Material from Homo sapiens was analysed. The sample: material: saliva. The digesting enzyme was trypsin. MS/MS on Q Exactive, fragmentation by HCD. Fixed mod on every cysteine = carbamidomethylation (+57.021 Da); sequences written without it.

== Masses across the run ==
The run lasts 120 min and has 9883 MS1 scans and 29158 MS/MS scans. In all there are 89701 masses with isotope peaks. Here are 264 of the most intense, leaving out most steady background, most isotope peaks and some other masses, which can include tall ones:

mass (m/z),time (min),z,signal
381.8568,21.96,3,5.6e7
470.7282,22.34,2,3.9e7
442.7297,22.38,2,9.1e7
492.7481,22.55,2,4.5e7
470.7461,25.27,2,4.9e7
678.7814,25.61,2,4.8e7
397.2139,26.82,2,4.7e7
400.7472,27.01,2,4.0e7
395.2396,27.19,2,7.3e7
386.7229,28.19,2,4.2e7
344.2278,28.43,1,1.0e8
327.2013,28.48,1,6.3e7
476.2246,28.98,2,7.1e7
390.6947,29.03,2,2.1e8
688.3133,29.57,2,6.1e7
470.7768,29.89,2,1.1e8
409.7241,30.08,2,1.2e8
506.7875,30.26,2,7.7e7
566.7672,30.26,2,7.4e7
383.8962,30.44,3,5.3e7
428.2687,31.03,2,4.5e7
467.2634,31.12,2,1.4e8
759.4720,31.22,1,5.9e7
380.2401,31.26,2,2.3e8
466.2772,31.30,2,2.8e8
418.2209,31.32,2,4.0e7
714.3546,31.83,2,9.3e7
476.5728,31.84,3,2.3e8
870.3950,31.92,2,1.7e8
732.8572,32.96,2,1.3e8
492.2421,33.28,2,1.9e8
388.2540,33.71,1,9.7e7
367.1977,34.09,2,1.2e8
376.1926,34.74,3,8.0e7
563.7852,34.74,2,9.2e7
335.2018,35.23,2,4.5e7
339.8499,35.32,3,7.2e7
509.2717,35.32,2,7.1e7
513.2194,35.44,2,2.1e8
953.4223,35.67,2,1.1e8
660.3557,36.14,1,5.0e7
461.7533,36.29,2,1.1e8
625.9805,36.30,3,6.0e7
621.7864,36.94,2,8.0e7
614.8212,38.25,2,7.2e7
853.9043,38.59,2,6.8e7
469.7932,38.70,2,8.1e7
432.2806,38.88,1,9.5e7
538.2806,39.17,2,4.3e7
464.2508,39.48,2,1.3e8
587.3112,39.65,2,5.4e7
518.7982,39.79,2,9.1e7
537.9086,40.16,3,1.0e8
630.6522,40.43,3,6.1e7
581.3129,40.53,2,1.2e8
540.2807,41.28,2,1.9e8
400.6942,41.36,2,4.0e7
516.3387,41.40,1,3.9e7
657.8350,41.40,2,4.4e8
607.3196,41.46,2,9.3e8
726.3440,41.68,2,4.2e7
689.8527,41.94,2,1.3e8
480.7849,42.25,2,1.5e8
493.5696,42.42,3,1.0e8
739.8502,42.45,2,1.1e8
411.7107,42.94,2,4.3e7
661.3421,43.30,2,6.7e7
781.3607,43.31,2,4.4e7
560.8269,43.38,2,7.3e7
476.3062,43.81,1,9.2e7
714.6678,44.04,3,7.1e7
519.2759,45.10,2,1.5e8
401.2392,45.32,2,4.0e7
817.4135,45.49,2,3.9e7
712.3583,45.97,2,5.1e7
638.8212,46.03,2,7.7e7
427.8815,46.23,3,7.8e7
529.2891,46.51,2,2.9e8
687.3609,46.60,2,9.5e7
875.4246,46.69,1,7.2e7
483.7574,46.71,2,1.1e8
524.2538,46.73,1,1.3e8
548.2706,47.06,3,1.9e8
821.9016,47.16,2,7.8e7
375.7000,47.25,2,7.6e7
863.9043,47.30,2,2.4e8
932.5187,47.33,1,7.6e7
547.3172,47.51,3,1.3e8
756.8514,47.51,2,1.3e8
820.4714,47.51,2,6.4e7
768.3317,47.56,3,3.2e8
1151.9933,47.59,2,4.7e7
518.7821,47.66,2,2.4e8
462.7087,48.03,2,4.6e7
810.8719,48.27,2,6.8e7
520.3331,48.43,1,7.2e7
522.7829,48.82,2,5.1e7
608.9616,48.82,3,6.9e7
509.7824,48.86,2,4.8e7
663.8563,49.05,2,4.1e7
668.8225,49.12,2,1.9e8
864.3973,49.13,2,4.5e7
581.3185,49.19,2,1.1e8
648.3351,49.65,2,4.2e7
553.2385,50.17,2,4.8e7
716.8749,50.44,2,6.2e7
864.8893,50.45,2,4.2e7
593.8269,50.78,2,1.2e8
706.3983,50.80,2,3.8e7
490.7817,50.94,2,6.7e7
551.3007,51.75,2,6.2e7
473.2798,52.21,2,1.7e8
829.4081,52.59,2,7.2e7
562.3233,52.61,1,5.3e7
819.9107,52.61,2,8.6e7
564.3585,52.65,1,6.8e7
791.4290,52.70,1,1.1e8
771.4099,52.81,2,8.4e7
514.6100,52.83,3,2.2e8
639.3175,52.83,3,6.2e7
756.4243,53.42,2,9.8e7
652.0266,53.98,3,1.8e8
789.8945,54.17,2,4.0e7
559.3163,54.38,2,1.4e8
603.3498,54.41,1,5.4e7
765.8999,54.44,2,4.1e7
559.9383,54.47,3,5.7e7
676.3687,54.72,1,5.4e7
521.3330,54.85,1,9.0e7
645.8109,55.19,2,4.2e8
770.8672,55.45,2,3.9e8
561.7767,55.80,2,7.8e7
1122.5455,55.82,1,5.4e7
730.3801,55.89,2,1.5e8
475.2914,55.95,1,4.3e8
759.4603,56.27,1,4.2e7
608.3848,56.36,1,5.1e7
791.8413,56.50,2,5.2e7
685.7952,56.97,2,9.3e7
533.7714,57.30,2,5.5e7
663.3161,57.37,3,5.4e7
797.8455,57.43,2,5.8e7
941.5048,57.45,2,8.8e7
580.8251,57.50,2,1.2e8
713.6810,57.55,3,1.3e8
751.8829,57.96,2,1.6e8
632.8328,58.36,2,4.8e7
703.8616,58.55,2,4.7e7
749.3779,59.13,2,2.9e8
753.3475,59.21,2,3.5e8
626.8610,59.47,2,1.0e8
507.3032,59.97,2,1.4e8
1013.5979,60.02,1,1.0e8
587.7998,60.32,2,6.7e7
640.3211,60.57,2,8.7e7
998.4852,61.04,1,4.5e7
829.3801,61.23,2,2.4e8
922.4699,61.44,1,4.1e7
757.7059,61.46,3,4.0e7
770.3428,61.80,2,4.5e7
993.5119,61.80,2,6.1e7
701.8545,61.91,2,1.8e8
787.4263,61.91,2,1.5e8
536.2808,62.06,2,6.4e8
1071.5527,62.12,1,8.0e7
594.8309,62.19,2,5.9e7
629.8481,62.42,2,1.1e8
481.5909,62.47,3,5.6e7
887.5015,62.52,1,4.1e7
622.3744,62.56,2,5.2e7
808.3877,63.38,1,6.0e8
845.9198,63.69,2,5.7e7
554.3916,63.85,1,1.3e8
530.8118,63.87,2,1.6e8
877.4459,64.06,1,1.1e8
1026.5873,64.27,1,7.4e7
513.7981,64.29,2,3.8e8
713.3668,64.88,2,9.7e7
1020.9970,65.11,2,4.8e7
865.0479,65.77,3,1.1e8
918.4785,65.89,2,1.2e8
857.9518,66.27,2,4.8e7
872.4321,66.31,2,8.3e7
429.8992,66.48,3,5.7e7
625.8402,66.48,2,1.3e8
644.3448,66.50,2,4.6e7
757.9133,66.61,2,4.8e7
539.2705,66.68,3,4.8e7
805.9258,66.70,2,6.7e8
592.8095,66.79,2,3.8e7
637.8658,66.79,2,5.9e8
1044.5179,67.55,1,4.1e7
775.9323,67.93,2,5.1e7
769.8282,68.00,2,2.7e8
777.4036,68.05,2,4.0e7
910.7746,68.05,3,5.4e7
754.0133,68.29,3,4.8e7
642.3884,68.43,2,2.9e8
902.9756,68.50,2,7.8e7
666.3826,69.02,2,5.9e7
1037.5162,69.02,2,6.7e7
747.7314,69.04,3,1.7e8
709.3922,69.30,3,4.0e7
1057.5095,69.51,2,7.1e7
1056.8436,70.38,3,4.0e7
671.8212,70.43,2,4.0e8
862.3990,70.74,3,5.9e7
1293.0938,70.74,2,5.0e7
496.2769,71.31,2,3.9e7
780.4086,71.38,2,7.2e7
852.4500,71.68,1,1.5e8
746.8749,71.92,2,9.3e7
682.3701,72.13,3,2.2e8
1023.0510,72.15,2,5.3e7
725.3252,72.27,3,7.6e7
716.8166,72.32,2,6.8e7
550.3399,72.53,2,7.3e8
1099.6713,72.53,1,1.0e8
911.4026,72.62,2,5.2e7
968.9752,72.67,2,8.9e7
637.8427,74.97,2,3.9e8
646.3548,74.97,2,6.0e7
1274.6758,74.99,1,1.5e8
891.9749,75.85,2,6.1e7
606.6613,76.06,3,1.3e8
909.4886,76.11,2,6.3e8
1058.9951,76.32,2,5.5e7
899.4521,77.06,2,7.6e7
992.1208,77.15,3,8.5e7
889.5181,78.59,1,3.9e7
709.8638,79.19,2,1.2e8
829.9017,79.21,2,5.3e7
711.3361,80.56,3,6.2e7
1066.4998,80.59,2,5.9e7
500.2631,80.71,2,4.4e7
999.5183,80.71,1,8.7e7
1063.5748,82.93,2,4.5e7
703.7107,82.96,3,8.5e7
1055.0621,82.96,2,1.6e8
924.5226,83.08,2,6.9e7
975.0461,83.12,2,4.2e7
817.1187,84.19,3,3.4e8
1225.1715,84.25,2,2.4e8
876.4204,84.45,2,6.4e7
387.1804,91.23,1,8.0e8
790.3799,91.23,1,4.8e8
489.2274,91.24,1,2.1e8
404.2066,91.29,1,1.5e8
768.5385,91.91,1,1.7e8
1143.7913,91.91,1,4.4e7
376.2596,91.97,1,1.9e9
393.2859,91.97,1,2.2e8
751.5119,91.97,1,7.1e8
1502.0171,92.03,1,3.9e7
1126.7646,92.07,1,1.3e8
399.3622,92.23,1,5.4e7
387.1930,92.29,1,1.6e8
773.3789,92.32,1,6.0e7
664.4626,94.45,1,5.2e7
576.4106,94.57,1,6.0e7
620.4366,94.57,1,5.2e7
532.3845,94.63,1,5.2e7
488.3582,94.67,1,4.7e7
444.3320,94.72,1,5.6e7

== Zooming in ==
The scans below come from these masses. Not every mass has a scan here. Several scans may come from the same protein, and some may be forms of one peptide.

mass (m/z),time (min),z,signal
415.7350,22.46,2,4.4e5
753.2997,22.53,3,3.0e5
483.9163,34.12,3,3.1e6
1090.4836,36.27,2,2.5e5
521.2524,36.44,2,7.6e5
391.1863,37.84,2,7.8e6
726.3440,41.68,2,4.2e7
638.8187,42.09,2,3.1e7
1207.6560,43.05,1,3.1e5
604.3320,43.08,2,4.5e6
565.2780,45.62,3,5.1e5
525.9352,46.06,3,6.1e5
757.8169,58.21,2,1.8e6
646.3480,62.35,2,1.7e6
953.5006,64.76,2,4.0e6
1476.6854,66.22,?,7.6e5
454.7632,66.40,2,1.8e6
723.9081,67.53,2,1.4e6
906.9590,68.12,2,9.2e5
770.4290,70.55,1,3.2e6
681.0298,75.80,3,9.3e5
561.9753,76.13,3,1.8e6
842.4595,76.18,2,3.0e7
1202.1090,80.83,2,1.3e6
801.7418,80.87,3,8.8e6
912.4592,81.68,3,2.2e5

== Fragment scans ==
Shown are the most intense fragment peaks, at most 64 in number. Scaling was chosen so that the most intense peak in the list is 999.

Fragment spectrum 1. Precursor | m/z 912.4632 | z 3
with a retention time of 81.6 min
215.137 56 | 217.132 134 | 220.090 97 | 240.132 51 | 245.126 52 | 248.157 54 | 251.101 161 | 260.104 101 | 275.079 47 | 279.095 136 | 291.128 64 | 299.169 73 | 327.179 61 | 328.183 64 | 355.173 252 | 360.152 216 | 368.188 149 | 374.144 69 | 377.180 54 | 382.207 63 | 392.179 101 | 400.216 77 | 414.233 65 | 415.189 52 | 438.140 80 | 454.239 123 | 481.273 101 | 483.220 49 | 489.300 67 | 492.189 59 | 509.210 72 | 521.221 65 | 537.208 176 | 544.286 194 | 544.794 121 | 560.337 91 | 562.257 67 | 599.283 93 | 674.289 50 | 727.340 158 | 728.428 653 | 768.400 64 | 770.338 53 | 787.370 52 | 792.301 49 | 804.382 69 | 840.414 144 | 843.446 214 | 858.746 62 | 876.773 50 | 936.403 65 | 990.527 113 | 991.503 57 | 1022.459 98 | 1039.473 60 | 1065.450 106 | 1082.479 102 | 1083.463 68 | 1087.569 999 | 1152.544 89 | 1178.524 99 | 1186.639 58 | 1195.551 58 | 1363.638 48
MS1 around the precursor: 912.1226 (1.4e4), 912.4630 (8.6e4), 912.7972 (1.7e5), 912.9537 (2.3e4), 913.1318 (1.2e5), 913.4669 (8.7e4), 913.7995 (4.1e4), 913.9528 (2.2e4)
Proposed peptides: {"DYIEFNK(carb)EIPAWVPFDPAAQITK": "85%"}
Assigned peaks: y10 1087.569, y7 728.428, internal PAW 355.173, internal PFD 360.152, y8 843.446, y10++ 544.286, a2 251.101, internal PAAQ 368.188, b2 279.095, internal PF-CO 217.132, internal PAWV 454.239, y9 990.527, b8-NH3 1065.450, b8 1082.479, internal PAAQI 481.273, b3 392.179, b9-NH3 1178.524, y5 560.337, internal EFNK(carb) 562.257, y4 489.300, b4 521.221, b7-NH3 936.403, internal K(carb)EI 414.233, y11 1186.639, b9 1195.551, internal IT 215.137, y2 248.157, internal PF 245.126, internal NK(carb)E 415.189, internal PAA 240.132, b11 1363.638

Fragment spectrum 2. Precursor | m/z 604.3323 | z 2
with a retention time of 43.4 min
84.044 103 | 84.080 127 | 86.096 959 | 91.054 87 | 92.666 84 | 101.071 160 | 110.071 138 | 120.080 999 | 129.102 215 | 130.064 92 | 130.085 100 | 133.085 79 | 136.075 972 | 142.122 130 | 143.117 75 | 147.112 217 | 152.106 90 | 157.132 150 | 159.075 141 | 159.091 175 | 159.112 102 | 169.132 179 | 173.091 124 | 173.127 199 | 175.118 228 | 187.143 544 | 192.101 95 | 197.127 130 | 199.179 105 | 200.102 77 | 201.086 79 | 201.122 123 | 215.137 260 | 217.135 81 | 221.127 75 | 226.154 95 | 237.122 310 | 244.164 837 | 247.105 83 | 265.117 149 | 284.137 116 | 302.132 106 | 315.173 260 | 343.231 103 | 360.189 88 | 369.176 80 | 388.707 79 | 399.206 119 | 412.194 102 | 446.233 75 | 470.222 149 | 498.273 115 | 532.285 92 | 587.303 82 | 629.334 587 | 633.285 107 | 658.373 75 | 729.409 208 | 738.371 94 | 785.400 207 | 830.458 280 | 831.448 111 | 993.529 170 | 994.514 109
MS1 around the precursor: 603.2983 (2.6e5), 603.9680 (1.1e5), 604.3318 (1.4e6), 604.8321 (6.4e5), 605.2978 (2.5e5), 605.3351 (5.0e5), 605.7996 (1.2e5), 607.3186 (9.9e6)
Proposed peptides: {"LTYTAEVSVPK": "99%"}
Assigned peaks: imm(Y) 136.075, imm(L/I) 86.096, y2 244.164, a2 187.143, internal TY-CO 237.122, y8 830.458, b2 215.137, y1 147.112, y1-H2O 129.102, y7 729.409, internal TY 265.117, b2-H2O 197.127, imm(K-NH3) 84.080, internal TA 173.091, internal TAE 302.132, imm(E-H2O) 84.044, y3 343.231, y1-NH3 130.085, y2-H2O 226.154, b3-H2O 360.189, internal TY-H2O 247.105, internal AE 201.086, y6 658.373

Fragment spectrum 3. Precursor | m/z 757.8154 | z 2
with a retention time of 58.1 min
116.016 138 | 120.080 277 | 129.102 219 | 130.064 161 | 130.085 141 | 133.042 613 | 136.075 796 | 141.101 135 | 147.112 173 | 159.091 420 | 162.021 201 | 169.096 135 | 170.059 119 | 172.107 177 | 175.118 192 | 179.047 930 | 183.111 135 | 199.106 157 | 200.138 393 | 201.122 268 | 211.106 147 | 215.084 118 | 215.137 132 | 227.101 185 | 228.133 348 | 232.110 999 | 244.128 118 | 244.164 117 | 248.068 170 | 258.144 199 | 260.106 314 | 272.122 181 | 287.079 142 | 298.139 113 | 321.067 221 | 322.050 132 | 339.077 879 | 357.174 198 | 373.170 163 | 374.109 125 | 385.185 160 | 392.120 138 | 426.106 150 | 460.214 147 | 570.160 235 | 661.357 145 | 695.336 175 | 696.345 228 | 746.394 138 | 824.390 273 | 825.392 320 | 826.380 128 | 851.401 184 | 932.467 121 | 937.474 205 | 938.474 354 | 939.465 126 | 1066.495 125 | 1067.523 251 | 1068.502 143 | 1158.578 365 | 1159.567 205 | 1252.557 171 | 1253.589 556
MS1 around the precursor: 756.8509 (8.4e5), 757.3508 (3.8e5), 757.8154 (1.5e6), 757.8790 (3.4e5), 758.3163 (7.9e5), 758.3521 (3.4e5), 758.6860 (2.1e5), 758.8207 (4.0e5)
Proposed peptides: {"DGVTGPGFTLSGSCC": "90%"}
Assigned peaks: y1 179.047, y2 339.077, imm(C(cam)) 133.042, imm(F) 120.080, y5 570.160, y2-H2O 321.067, b3 272.122, b4 373.170, y3 426.106, a3 244.128

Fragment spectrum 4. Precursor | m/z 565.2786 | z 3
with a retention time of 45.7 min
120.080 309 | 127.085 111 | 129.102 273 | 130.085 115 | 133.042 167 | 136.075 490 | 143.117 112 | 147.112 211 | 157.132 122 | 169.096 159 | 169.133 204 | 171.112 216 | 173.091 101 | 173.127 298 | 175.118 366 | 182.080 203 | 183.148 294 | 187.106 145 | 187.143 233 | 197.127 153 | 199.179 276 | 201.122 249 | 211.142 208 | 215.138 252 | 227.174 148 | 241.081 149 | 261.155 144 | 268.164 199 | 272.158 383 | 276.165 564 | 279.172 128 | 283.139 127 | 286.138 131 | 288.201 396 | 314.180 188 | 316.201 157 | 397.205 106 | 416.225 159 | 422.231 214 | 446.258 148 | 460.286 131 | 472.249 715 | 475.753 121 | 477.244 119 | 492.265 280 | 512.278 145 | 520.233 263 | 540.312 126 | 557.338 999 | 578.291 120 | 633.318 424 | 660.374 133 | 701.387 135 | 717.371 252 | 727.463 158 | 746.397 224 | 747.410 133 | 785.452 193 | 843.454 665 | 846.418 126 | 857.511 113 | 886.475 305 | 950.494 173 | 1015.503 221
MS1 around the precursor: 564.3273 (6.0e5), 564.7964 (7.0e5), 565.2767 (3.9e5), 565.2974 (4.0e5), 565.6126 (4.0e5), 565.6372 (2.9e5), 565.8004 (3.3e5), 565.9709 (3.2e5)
Proposed peptides: {"AK(carb)AYLEEECPATLR": "55%", "(carb)-AKAYLEEECPATLR": "35%"}
These differ only in where the modification sits.
Assigned peaks (best match): y5 557.338, imm(Y) 136.075, y2 288.201, y1 175.118, y6 717.371, b3 314.180, imm(C(cam)) 133.042, y4 460.286, y5++ 279.172, y7 846.418, y5-NH3 540.312, b4 477.244

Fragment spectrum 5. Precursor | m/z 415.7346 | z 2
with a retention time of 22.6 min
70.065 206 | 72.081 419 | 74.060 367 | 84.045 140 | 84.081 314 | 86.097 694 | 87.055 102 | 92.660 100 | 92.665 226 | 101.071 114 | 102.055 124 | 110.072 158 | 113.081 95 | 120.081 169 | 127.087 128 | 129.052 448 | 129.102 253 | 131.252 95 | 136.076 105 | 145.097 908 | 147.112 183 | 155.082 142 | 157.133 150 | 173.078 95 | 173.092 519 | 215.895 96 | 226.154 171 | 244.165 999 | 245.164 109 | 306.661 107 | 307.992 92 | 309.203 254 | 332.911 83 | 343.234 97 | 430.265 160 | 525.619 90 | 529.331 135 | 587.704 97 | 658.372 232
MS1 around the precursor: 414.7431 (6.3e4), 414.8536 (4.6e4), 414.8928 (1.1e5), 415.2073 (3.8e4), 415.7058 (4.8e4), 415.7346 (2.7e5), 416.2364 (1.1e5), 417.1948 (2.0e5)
Against scan 2, the neutral mass is about 377.20 Da lighter. The peaks in common include scan 2's y1, y2, y3 and y6.
Proposed peptides: {"TAEVSVPK": "99%"}
Assigned peaks: y2 244.165, a2 145.097, b2 173.092, imm(V) 72.081, a1 74.060, imm(K-NH3) 84.081, y1-H2O 129.102, y6 658.372, imm(P) 70.065, y1 147.112, y2-H2O 226.154, y4 430.265, b2-H2O 155.082, imm(E-H2O) 84.045, y5 529.331, imm(E) 102.055, y3 343.234

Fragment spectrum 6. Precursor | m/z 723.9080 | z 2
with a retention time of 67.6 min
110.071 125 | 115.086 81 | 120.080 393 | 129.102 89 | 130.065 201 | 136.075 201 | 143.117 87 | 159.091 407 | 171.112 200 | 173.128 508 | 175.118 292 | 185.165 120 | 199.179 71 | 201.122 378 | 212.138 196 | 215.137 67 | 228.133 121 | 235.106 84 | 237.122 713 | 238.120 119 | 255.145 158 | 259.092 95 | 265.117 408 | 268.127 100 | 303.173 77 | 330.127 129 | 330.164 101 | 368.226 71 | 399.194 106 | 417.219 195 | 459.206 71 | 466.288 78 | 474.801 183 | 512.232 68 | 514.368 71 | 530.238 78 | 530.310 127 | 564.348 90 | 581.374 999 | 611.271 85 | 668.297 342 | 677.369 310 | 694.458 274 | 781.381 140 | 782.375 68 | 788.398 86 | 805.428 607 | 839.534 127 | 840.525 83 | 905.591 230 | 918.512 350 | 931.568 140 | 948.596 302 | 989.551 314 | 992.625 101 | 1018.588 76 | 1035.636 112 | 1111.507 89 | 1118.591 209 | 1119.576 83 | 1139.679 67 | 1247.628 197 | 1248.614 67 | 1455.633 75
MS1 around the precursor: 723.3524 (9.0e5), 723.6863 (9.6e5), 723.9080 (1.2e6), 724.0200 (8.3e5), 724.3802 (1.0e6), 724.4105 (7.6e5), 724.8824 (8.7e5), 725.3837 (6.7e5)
Proposed peptides: {"TYFSPR(cit)IPPLVR": "90%"}
Assigned peaks: y5 581.374, a2 237.122, b2 265.117, imm(F) 120.080, y8 948.596, y1 175.118, y6 694.458, imm(Y) 136.075, y8++ 474.801, y8-NH3 931.568, y9 1035.636, y5-NH3 564.348, y8-NH3++ 466.288, internal PR(cit)I 368.226

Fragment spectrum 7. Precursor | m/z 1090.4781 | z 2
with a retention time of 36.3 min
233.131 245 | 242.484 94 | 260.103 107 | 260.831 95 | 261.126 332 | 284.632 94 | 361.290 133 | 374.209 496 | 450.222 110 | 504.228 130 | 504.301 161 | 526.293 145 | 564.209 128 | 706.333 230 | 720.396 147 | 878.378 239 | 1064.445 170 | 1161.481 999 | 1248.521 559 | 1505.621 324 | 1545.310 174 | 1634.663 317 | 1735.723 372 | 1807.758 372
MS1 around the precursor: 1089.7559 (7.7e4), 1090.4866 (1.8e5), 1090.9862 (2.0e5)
Proposed peptides: {"M(ox)LLATEEQSPGEGDGNCVTR": "99%"}
Assigned peaks: y11 1161.481, y12 1248.521, b3 374.209, y16 1735.723, b2 261.126, y14 1505.621, y15 1634.663, a2 233.131, y8 878.378, y6 706.333, y10 1064.445

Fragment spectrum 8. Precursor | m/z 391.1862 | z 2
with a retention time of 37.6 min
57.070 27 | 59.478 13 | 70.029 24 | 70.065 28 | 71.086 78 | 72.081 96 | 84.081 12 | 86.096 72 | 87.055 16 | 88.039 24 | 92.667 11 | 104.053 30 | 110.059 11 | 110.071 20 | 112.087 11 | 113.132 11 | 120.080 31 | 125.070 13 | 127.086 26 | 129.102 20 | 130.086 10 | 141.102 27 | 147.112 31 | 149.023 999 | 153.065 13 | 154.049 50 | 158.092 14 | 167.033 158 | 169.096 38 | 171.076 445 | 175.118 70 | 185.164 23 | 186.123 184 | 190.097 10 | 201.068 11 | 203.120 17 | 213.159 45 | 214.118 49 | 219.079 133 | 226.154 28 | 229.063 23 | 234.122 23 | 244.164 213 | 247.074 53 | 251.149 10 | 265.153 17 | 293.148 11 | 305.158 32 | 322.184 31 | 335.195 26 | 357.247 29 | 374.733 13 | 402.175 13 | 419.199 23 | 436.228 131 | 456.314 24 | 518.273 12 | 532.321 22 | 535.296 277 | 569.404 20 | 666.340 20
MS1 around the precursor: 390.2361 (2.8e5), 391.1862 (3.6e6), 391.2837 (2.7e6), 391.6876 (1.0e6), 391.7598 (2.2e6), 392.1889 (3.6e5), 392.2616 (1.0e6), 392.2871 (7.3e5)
Proposed peptides: {"DMGPHPK": "90%"}
Assigned peaks: y5 535.296, y2 244.164, a2 219.079, b2 247.074, y1 147.112, imm(M) 104.053, imm(P) 70.065, y2-H2O 226.154, a1 88.039, b2-H2O 229.063, y1-H2O 129.102, imm(H) 110.071, y6 666.340, y5-NH3 518.273, imm(K-NH3) 84.081, y1-NH3 130.086

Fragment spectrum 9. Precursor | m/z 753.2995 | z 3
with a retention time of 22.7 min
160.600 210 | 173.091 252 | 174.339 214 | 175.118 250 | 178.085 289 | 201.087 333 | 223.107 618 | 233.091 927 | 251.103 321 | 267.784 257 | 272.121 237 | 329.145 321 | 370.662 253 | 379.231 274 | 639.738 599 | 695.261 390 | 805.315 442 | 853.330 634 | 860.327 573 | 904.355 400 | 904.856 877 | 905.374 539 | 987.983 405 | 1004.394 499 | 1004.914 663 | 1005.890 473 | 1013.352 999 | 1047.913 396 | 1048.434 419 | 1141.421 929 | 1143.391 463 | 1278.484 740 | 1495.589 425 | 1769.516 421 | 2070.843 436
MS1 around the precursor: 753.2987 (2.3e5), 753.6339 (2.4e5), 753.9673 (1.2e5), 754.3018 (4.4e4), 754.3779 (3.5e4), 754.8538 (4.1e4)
Proposed peptides: {"YSAEAQAMQHQCTCCQER": "90%"}
Assigned peaks: y7 1013.352, y8 1141.421, b2-H2O 233.091, y9 1278.484, y6 853.330, a2 223.107, y9++ 639.738, y13-NH3++ 860.327, y16++ 1004.394, y14++ 904.355, y17++ 1047.913, y10-NH3++ 695.261, internal AE 201.087, b2 251.103, internal EAQ 329.145, internal AE-CO 173.091, y1 175.118, internal AEA 272.121

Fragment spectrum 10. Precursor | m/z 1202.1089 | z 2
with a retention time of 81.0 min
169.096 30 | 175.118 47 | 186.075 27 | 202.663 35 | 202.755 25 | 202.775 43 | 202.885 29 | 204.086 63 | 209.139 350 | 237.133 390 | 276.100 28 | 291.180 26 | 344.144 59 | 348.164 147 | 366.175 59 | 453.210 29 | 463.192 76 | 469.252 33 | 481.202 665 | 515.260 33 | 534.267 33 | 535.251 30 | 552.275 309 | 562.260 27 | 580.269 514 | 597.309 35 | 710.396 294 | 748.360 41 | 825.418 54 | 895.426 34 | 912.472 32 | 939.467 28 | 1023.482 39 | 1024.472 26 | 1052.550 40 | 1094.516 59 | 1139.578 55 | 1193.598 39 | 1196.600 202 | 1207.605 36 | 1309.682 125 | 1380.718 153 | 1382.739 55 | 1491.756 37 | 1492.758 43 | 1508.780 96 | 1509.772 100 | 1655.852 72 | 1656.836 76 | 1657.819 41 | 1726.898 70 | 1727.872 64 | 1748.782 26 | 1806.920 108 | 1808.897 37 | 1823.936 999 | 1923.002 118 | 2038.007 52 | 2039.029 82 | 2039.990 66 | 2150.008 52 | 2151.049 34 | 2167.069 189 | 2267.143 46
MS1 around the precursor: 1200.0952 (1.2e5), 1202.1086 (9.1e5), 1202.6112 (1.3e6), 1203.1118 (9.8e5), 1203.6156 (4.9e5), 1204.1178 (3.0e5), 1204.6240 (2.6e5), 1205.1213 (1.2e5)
Proposed peptides: {"HVEDVPAFQALGSLNDLQFFR": "99%"}
Assigned peaks: y16 1823.936, b4 481.202, b5 580.269, b2 237.133, a2 209.139, a5 552.275, y5 710.396, y10 1196.600, y19 2167.069, y12 1380.718, b3-H2O 348.164, y11 1309.682, y17 1923.002, y13 M+1 1509.772, y13 1508.780, b4-H2O 463.192, y14 1655.852, y15 1726.898, internal VED 344.144, b10 1094.516, b3 366.175, y9 1139.578, y6 825.418, y1 175.118, y13-NH3 M+1 1492.758, b7 748.360, y8 1052.550, precursor-NH3++ 1193.598, b9 1023.482, y13-NH3 1491.756, b11 1207.605, y4 597.309, b8 895.426, internal PAFQA 515.260, y3 469.252, y16++ 912.472, internal PA 169.096, a4 453.210, y7 939.467, b5-H2O 562.260

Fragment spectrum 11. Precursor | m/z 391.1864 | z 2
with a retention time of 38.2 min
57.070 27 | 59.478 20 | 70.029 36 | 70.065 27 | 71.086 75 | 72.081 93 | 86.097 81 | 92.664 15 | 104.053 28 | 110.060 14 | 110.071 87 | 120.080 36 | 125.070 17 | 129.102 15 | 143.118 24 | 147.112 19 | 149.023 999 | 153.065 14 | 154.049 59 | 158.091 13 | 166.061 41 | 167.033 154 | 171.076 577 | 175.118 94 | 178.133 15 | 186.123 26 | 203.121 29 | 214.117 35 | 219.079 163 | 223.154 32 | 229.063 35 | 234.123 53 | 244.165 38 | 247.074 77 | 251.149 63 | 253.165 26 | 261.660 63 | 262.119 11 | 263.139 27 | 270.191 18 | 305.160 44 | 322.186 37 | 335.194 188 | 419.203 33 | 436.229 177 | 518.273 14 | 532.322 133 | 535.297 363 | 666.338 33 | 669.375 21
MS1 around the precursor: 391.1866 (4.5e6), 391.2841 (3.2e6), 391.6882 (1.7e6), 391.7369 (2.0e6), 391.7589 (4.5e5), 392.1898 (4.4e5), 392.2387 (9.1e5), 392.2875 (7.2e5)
The same precursor as scan 8. Recurring here: that scan's b2, y1, y2, y5 and y6.
Proposed peptides: {"DMGPHPK": "90%"}
Assigned peaks: y5 535.297, a2 219.079, imm(H) 110.071, b2 247.074, y2 244.165, b2-H2O 229.063, y6 666.338, imm(M) 104.053, imm(P) 70.065, y1 147.112, y1-H2O 129.102, y5-NH3 518.273

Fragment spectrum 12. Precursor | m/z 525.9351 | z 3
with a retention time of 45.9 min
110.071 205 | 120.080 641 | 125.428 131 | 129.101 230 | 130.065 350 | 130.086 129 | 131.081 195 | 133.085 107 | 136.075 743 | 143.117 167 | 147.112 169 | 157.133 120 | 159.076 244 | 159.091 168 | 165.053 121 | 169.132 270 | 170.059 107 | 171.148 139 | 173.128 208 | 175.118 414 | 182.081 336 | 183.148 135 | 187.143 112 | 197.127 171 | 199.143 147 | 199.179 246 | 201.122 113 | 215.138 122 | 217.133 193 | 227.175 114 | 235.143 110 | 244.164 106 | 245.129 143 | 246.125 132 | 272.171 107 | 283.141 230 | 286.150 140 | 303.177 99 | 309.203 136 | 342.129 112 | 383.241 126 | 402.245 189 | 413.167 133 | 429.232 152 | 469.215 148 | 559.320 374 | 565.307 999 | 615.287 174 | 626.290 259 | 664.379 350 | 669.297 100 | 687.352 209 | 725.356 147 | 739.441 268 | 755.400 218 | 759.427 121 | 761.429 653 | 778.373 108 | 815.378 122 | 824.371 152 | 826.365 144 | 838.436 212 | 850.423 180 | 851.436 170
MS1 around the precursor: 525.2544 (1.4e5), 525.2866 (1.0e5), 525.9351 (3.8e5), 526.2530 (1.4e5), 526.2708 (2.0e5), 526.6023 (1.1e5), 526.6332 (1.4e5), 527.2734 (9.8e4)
Proposed peptides: {"QK(carb)WEAEPVYVQR": "75%", "(carb)-QKWEAEPVYVQR": "15%"}
These differ only in where the modification sits.
Assigned peaks (best match): y4 565.307, imm(Y) 136.075, y6 761.429, y1 175.118, y5 664.379, b2-NH3 283.141, y3 402.245, b4 615.287, imm(W) 159.091, b3-NH3 469.215, y2-NH3 286.150, a2 272.171, b5-NH3 669.297, y2 303.177

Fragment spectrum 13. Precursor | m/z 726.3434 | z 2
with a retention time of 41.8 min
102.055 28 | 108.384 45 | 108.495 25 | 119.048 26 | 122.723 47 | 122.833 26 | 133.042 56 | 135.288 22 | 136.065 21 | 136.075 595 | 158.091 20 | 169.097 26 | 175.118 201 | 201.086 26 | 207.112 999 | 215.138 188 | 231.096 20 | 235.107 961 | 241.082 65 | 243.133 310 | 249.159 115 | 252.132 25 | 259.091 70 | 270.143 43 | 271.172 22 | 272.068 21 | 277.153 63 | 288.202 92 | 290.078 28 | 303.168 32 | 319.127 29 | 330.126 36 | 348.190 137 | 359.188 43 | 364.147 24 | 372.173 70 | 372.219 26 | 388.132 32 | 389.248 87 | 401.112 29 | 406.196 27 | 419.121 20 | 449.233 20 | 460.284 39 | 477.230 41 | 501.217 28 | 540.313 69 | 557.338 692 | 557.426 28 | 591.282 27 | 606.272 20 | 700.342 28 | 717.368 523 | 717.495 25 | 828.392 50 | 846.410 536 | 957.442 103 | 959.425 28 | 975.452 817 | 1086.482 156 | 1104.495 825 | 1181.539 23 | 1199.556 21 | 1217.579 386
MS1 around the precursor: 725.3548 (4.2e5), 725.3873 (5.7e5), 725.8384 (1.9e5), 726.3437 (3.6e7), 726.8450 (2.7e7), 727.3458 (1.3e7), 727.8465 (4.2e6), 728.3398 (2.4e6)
Proposed peptides: {"AYLEEECPATLR": "99%"}
Assigned peaks: a2 207.112, b2 235.107, y9 1104.495, y8 975.452, y5 557.338, imm(Y) 136.075, y7 846.410, y6 717.368, y10 1217.579, internal LE 243.133, y1 175.118, internal TL 215.138, y9-H2O 1086.482, b3 348.190, internal YL-CO 249.159, y8-H2O 957.442, y2 288.202, y3 389.248, internal EE 259.091, internal LEE 372.173, y5-NH3 540.313, internal EE-H2O 241.082, internal YL 277.153, imm(C(cam)) 133.042, y7-H2O 828.392, y6++ 359.188, internal PAT 270.143, b4 477.230, y4 460.284, internal EEE 388.132, internal EEC-H2O 401.112, imm(E) 102.055, internal EC 290.078, internal LEEE 501.217, y6-NH3 700.342, internal YLE 406.196, internal PA 169.097, y3-NH3 372.219, internal PAT-H2O 252.132, y2-NH3 271.172, internal EC-H2O 272.068, y10-H2O 1199.556, internal EEC 419.121, internal EE-CO 231.096, b5 606.272, y1-NH3 158.091

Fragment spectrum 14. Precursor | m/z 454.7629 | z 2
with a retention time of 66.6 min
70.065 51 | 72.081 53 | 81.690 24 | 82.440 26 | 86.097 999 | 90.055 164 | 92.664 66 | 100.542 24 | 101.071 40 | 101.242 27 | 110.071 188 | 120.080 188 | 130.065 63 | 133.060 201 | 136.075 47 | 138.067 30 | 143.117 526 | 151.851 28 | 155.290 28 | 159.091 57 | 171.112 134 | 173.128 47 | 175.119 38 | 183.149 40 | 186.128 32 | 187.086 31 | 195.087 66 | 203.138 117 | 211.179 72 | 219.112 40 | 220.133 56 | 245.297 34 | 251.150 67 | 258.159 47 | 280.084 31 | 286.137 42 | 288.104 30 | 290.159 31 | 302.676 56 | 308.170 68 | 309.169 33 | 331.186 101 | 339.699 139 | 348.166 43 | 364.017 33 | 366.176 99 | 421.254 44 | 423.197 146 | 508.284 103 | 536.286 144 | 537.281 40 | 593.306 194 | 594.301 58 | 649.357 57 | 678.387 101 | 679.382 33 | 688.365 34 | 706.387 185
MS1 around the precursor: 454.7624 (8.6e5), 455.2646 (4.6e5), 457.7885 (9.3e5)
Proposed peptides: {"GLDLHGLLA": "95%"}
Assigned peaks: imm(L/I) 86.097, a2 143.117, b6 593.306, imm(H) 110.071, b7 706.387, y1 90.055, internal DLHG 423.197, b5 536.286, b2 171.112, y2 203.138, a5 508.284, internal DLH 366.176, internal LHG 308.170, internal LH 251.150, internal HG 195.087, internal LHGL 421.254, b3 286.137

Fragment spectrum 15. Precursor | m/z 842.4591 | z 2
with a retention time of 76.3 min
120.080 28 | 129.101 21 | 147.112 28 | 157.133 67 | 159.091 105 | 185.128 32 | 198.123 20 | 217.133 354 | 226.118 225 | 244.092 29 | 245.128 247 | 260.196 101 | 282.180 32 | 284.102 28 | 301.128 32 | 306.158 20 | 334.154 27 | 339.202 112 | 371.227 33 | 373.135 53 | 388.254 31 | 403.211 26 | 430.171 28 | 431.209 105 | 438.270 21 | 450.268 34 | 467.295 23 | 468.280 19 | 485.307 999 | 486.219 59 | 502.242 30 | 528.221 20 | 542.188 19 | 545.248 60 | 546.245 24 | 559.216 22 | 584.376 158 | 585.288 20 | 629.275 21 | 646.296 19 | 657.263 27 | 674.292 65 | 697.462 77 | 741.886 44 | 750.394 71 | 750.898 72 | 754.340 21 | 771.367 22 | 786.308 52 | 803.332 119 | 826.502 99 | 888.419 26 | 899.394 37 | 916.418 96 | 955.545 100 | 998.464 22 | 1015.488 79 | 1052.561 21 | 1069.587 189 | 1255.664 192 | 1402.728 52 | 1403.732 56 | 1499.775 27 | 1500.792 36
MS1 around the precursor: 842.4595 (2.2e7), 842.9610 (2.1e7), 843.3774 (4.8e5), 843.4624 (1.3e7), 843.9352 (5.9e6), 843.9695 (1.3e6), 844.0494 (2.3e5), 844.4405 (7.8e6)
Proposed peptides: {"ALPFWNEEIVPQIK": "99%"}
Assigned peaks: y4 485.307, internal PF-CO 217.133, internal PF 245.128, internal PQ 226.118, y10 1255.664, y9 1069.587, y5 584.376, internal PFWNEE 803.332, internal PQI 339.202, internal PFW 431.209, imm(W) 159.091, y2 260.196, y8 955.545, y7 826.502, y6 697.462, y12++ M+1 750.898, y12++ 750.394, a2 157.133, internal PFWNE 674.292, internal PFWN 545.248, internal NEEI 486.219, y11 M+1 1403.732, internal NEE 373.135, y11 1402.728, y12-NH3++ 741.886, y3-NH3 371.227, b2 185.128, b3 282.180, internal WN 301.128, y3 388.254, internal NE 244.092, y1 147.112, imm(F) 120.080, internal WNE 430.171, internal FW 334.154, y12 1499.775, y4-H2O 467.295, internal WNEE 559.216, internal IVPQ 438.270, y1-H2O 129.101, y9-NH3 1052.561, internal PQ-CO 198.123, internal FW-CO 306.158, y4-NH3 468.280

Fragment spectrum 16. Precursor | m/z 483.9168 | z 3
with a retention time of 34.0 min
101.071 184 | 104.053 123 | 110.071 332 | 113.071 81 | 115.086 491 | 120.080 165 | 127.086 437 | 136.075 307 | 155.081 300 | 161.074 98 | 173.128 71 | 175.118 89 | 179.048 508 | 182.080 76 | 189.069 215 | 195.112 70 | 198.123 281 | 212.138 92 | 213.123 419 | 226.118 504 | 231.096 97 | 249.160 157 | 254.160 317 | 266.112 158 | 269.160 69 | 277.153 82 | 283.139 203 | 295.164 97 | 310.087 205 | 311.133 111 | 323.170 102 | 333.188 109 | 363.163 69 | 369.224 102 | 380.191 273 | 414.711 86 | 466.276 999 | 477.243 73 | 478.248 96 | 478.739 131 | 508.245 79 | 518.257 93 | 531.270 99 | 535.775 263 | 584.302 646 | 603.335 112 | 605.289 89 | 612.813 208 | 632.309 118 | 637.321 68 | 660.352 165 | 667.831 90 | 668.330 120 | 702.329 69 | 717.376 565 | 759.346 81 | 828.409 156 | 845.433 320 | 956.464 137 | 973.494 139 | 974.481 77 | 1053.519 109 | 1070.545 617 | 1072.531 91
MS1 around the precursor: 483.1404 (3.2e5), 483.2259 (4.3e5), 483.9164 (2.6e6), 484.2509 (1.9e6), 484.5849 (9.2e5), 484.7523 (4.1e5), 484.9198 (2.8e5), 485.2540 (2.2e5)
Proposed peptides: not identified

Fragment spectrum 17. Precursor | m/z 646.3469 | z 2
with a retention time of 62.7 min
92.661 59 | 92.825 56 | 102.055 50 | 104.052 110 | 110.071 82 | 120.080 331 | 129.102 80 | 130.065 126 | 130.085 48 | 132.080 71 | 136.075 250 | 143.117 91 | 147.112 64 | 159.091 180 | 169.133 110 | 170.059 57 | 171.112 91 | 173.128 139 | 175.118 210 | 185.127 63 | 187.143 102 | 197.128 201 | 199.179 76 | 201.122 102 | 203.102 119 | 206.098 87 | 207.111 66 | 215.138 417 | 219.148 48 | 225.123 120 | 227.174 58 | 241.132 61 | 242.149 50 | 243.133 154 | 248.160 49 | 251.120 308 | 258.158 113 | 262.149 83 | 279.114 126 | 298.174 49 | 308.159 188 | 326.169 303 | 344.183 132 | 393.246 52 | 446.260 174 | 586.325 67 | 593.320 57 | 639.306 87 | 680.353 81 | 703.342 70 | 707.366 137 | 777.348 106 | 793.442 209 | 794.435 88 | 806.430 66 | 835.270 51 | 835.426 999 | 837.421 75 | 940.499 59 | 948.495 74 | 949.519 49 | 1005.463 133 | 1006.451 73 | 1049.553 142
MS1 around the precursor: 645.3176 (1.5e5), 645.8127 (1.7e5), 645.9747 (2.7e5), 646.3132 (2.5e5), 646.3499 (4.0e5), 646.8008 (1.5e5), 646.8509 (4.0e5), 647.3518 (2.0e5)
Proposed peptides: {"EITIPVTFESR": "99%"}
Assigned peaks: y7 835.426, a2 215.138, imm(F) 120.080, b3-H2O 326.169, y1 175.118, b2 243.133, y9 1049.553, b3 344.183, b2-H2O 225.123, y5 639.306, y2 262.149, y8 948.495, a1 102.055, internal PVT 298.174

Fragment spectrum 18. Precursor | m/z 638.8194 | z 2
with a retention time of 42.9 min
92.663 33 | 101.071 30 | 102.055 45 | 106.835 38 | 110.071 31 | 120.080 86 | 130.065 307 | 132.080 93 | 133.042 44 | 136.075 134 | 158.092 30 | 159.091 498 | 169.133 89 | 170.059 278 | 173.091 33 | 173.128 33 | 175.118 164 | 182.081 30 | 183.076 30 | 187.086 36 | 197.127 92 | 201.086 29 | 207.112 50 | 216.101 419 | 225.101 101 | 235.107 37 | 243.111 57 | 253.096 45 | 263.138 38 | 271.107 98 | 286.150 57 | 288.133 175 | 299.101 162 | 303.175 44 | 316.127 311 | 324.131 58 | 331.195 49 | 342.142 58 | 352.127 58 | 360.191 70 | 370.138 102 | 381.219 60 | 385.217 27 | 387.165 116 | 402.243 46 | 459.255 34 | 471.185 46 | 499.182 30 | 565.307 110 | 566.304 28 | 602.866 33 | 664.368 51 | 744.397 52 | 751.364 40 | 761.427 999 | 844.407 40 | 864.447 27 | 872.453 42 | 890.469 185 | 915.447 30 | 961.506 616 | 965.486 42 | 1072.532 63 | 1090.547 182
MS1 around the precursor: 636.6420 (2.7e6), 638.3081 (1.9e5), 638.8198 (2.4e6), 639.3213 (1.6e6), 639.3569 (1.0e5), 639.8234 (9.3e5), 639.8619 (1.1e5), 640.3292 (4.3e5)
Proposed peptides: {"WEAEPVYVQR": "99%"}
Assigned peaks: y6 761.427, y8 961.506, imm(W) 159.091, b2 316.127, y7 890.469, y9 1090.547, a2 288.133, y1 175.118, imm(Y) 136.075, b3 387.165, y4 565.307, internal PV 197.127, internal PV-CO 169.133, internal PVY 360.191, y9-H2O 1072.532, y6++ 381.219, y2-NH3 286.150, y6-NH3 744.397, y5 664.368, y3 402.243, imm(E) 102.055, y2 303.175, y7-H2O 872.453, internal VY 263.138, internal PVYV 459.255, internal EA-CO 173.091, internal EA-H2O 183.076, imm(Q) 101.071, y1-NH3 158.092, internal EA 201.086, y3-NH3 385.217

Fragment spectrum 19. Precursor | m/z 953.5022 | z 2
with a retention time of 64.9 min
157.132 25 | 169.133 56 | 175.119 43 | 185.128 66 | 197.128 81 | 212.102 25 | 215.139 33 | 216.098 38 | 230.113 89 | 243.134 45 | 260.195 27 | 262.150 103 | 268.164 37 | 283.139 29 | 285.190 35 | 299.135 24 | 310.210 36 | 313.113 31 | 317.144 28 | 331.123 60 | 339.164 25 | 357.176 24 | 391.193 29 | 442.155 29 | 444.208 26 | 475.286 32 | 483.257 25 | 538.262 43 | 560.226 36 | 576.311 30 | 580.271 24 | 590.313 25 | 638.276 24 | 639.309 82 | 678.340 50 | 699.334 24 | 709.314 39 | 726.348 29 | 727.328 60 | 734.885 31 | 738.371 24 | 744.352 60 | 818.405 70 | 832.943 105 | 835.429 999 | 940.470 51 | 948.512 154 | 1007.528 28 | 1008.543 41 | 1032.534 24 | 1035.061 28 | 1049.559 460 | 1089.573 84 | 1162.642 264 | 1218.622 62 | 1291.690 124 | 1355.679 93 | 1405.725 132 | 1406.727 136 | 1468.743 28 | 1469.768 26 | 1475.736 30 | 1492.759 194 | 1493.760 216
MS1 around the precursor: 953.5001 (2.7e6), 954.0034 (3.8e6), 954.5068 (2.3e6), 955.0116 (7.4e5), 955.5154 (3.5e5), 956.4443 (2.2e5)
Relative to scan 17, this peptide measures about 614.31 Da heavier. Recurring here: that scan's y1, y2, y5, y7, y8 and y9.
Proposed peptides: {"LATQSNEITIPVTFESR": "99%"}
Assigned peaks: y7 835.429, y9 1049.559, y10 1162.642, y13 M+1 1493.760, y13 1492.759, y8 948.512, y12 M+1 1406.727, y12 1405.725, y11 1291.690, y2 262.150, internal TQ 230.113, y5 639.309, internal PV 197.128, y7-NH3 818.405, b2 185.128, b7-NH3 727.328, b7 744.352, internal SNE 331.123, internal PV-CO 169.133, b9-H2O 940.470, y1 175.119, y4 538.262, internal QS 216.098, b3-H2O 268.164, internal IPV 310.210, internal IT 215.139, internal SNE-H2O 313.113, y13-NH3 1475.736, y3 391.193, internal TQS 317.144, internal SNEI 444.208, internal NEI-H2O 339.164, a2 157.132, internal TQ-H2O 212.102, b5-H2O 483.257, internal TQS-H2O 299.135, y6 738.371, internal NEI 357.176, y9-NH3 1032.534
Probably mixed in: LEPVLHEGLETVDNTLK (2+, m/z 954.01): b2 243.134, y2 260.195, y4 475.286, y5 590.313, y10 1089.573, y11 1218.622, y12 1355.679

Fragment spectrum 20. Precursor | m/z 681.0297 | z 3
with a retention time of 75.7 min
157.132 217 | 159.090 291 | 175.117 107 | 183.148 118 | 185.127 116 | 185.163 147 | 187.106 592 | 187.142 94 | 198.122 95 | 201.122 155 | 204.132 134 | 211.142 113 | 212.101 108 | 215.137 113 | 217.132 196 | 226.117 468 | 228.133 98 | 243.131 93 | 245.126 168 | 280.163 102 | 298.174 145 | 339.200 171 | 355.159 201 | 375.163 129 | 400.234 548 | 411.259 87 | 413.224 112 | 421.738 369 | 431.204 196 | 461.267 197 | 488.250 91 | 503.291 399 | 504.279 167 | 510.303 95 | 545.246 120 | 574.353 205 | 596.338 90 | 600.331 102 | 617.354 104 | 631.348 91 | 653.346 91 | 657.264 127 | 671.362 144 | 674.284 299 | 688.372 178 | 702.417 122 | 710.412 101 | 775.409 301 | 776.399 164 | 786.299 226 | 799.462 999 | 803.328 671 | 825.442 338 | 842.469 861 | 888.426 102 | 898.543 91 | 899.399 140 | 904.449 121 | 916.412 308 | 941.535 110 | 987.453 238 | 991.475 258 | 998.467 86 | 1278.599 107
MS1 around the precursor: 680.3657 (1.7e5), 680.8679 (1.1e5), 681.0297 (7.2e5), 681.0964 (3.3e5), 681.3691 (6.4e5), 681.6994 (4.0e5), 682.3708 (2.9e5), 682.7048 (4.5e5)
Proposed peptides: {"ALPFWNEEIVPQIK(carb)EGK": "20%", "ALPFWNEEIVPQIKEGK(carb)": "15%"}
These differ only in where the modification sits.
Assigned peaks (best match): y7 842.469, internal PFWNEE 803.328, y2-NH3 187.106, y7++ 421.738, y7-NH3 825.442, imm(W) 159.090, b8 987.453, a2 157.132, internal PFW 431.204, internal PQI 339.200, y4 504.279, y2 204.132, internal PFWN 545.246, b2 185.127, y7-NH3++ 413.224, y8 941.535, y5 617.354, y5-NH3 600.331, internal PQIK(carb) 510.303

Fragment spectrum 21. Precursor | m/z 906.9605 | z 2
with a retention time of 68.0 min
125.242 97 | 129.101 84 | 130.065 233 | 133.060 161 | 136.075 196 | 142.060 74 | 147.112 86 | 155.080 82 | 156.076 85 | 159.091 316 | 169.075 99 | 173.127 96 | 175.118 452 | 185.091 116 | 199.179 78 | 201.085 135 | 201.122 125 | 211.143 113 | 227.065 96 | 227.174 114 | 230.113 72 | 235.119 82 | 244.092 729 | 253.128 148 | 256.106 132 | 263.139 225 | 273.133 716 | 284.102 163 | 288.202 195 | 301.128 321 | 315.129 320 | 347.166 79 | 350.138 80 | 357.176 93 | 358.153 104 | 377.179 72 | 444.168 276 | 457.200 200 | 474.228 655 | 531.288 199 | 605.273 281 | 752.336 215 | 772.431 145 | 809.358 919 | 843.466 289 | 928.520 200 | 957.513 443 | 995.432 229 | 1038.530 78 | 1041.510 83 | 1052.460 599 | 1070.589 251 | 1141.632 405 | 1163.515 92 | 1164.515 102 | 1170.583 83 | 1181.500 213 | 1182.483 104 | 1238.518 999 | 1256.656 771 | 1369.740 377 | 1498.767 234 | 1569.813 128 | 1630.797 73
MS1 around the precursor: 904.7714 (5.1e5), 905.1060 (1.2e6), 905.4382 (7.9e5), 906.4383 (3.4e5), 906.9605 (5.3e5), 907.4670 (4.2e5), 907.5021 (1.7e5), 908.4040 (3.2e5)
Proposed peptides: unidentified

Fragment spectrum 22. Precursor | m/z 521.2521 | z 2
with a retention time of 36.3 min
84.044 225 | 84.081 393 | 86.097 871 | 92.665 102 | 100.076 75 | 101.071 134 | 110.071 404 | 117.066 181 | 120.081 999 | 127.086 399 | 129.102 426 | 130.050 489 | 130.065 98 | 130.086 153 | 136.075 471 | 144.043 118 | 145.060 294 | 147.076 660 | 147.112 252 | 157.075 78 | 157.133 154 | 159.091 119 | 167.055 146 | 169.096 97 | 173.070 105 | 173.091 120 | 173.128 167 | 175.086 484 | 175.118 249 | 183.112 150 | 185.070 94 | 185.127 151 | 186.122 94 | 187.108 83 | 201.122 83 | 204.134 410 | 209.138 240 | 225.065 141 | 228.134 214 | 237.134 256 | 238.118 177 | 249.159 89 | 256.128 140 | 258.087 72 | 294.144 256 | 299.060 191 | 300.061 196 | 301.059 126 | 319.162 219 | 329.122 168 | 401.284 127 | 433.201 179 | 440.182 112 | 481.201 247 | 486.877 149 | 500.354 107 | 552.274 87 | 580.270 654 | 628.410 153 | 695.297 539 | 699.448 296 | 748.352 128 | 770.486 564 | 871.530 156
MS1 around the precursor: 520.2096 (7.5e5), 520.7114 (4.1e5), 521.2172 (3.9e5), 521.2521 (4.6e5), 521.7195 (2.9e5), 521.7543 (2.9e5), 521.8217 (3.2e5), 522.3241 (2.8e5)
Compared with scan 10, the neutral mass is about 1361.71 Da lighter. Recurring here: that scan's b2, b4, b5 and b7. Shifted by that mass: scan 10's y14 to 294.144 (y2 here).
Proposed peptides: {"HVEDVPAFQ": "98%"}
Assigned peaks: imm(F) 120.081, y1 147.076, b5 580.270, y1-NH3 130.050, imm(H) 110.071, b2 237.134, y2 294.144, b4 481.201, a2 209.138, imm(E-H2O) 84.044, imm(Q) 101.071, b7 748.352, a5 552.274

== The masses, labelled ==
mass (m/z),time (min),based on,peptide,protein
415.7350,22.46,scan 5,TAEVSVPK,LTA4H
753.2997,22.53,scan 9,YSAEAQAMQHQCTCCQER,MUC5B
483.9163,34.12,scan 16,unknown,-
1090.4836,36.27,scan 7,M(ox)LLATEEQSPGEGDGNCVTR,CP
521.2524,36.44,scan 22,HVEDVPAFQ,AZGP1
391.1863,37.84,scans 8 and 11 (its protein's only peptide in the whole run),DMGPHPK,LONRF3 (rests on one peptide)
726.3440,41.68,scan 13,AYLEEECPATLR,AZGP1
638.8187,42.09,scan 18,WEAEPVYVQR,AZGP1
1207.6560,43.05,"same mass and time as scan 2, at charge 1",LTYTAEVSVPK,LTA4H
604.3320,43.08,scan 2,LTYTAEVSVPK,LTA4H
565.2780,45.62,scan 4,AK(carb)AYLEEECPATLR (site uncertain),AZGP1
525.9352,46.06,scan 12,QK(carb)WEAEPVYVQR (site uncertain),AZGP1
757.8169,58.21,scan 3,DGVTGPGFTLSGSCC,LYPD3
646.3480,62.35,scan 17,EITIPVTFESR,HSPB1
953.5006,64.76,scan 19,LATQSNEITIPVTFESR,HSPB1
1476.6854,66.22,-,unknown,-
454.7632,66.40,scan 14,GLDLHGLLA,LYPD3
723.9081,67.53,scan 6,TYFSPR(cit)IPPLVR,LYPD3
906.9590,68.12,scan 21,unknown,-
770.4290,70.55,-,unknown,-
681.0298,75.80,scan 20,ALPFWNEEIVPQIK(carb)EGK (only a guess),"PGAM1 (or a close relative), if the peptide is right"
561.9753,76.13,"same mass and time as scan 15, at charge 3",ALPFWNEEIVPQIK,PGAM1 (or a close relative)
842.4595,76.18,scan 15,ALPFWNEEIVPQIK,PGAM1 (or a close relative)
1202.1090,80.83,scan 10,HVEDVPAFQALGSLNDLQFFR,AZGP1
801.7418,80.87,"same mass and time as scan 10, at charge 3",HVEDVPAFQALGSLNDLQFFR,AZGP1
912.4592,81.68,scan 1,DYIEFNK(carb)EIPAWVPFDPAAQITK,AZGP1

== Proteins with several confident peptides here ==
- Scans 1, 4, 10, 12, 13, 18 and 22: 7 peptides of Zinc-alpha-2-glycoprotein (AZGP1, P25311). These scans cover residues 40-60 and 143-191 of its 298 residues.
- Scans 2 and 5: 2 peptides of Leukotriene A-4 hydrolase (LTA4H, P09960). These scans cover residues 155-165 of its 611 residues.
- Scans 3, 6 and 14: 3 peptides of Ly6/PLAUR domain-containing protein 3 (LYPD3, O95274). These scans cover residues 93-101, 202-216 and 229-240 of its 346 residues.
- Scans 17 and 19: 2 peptides of Heat shock protein beta-1 (HSPB1, P04792). These scans cover residues 172-188 of its 205 residues.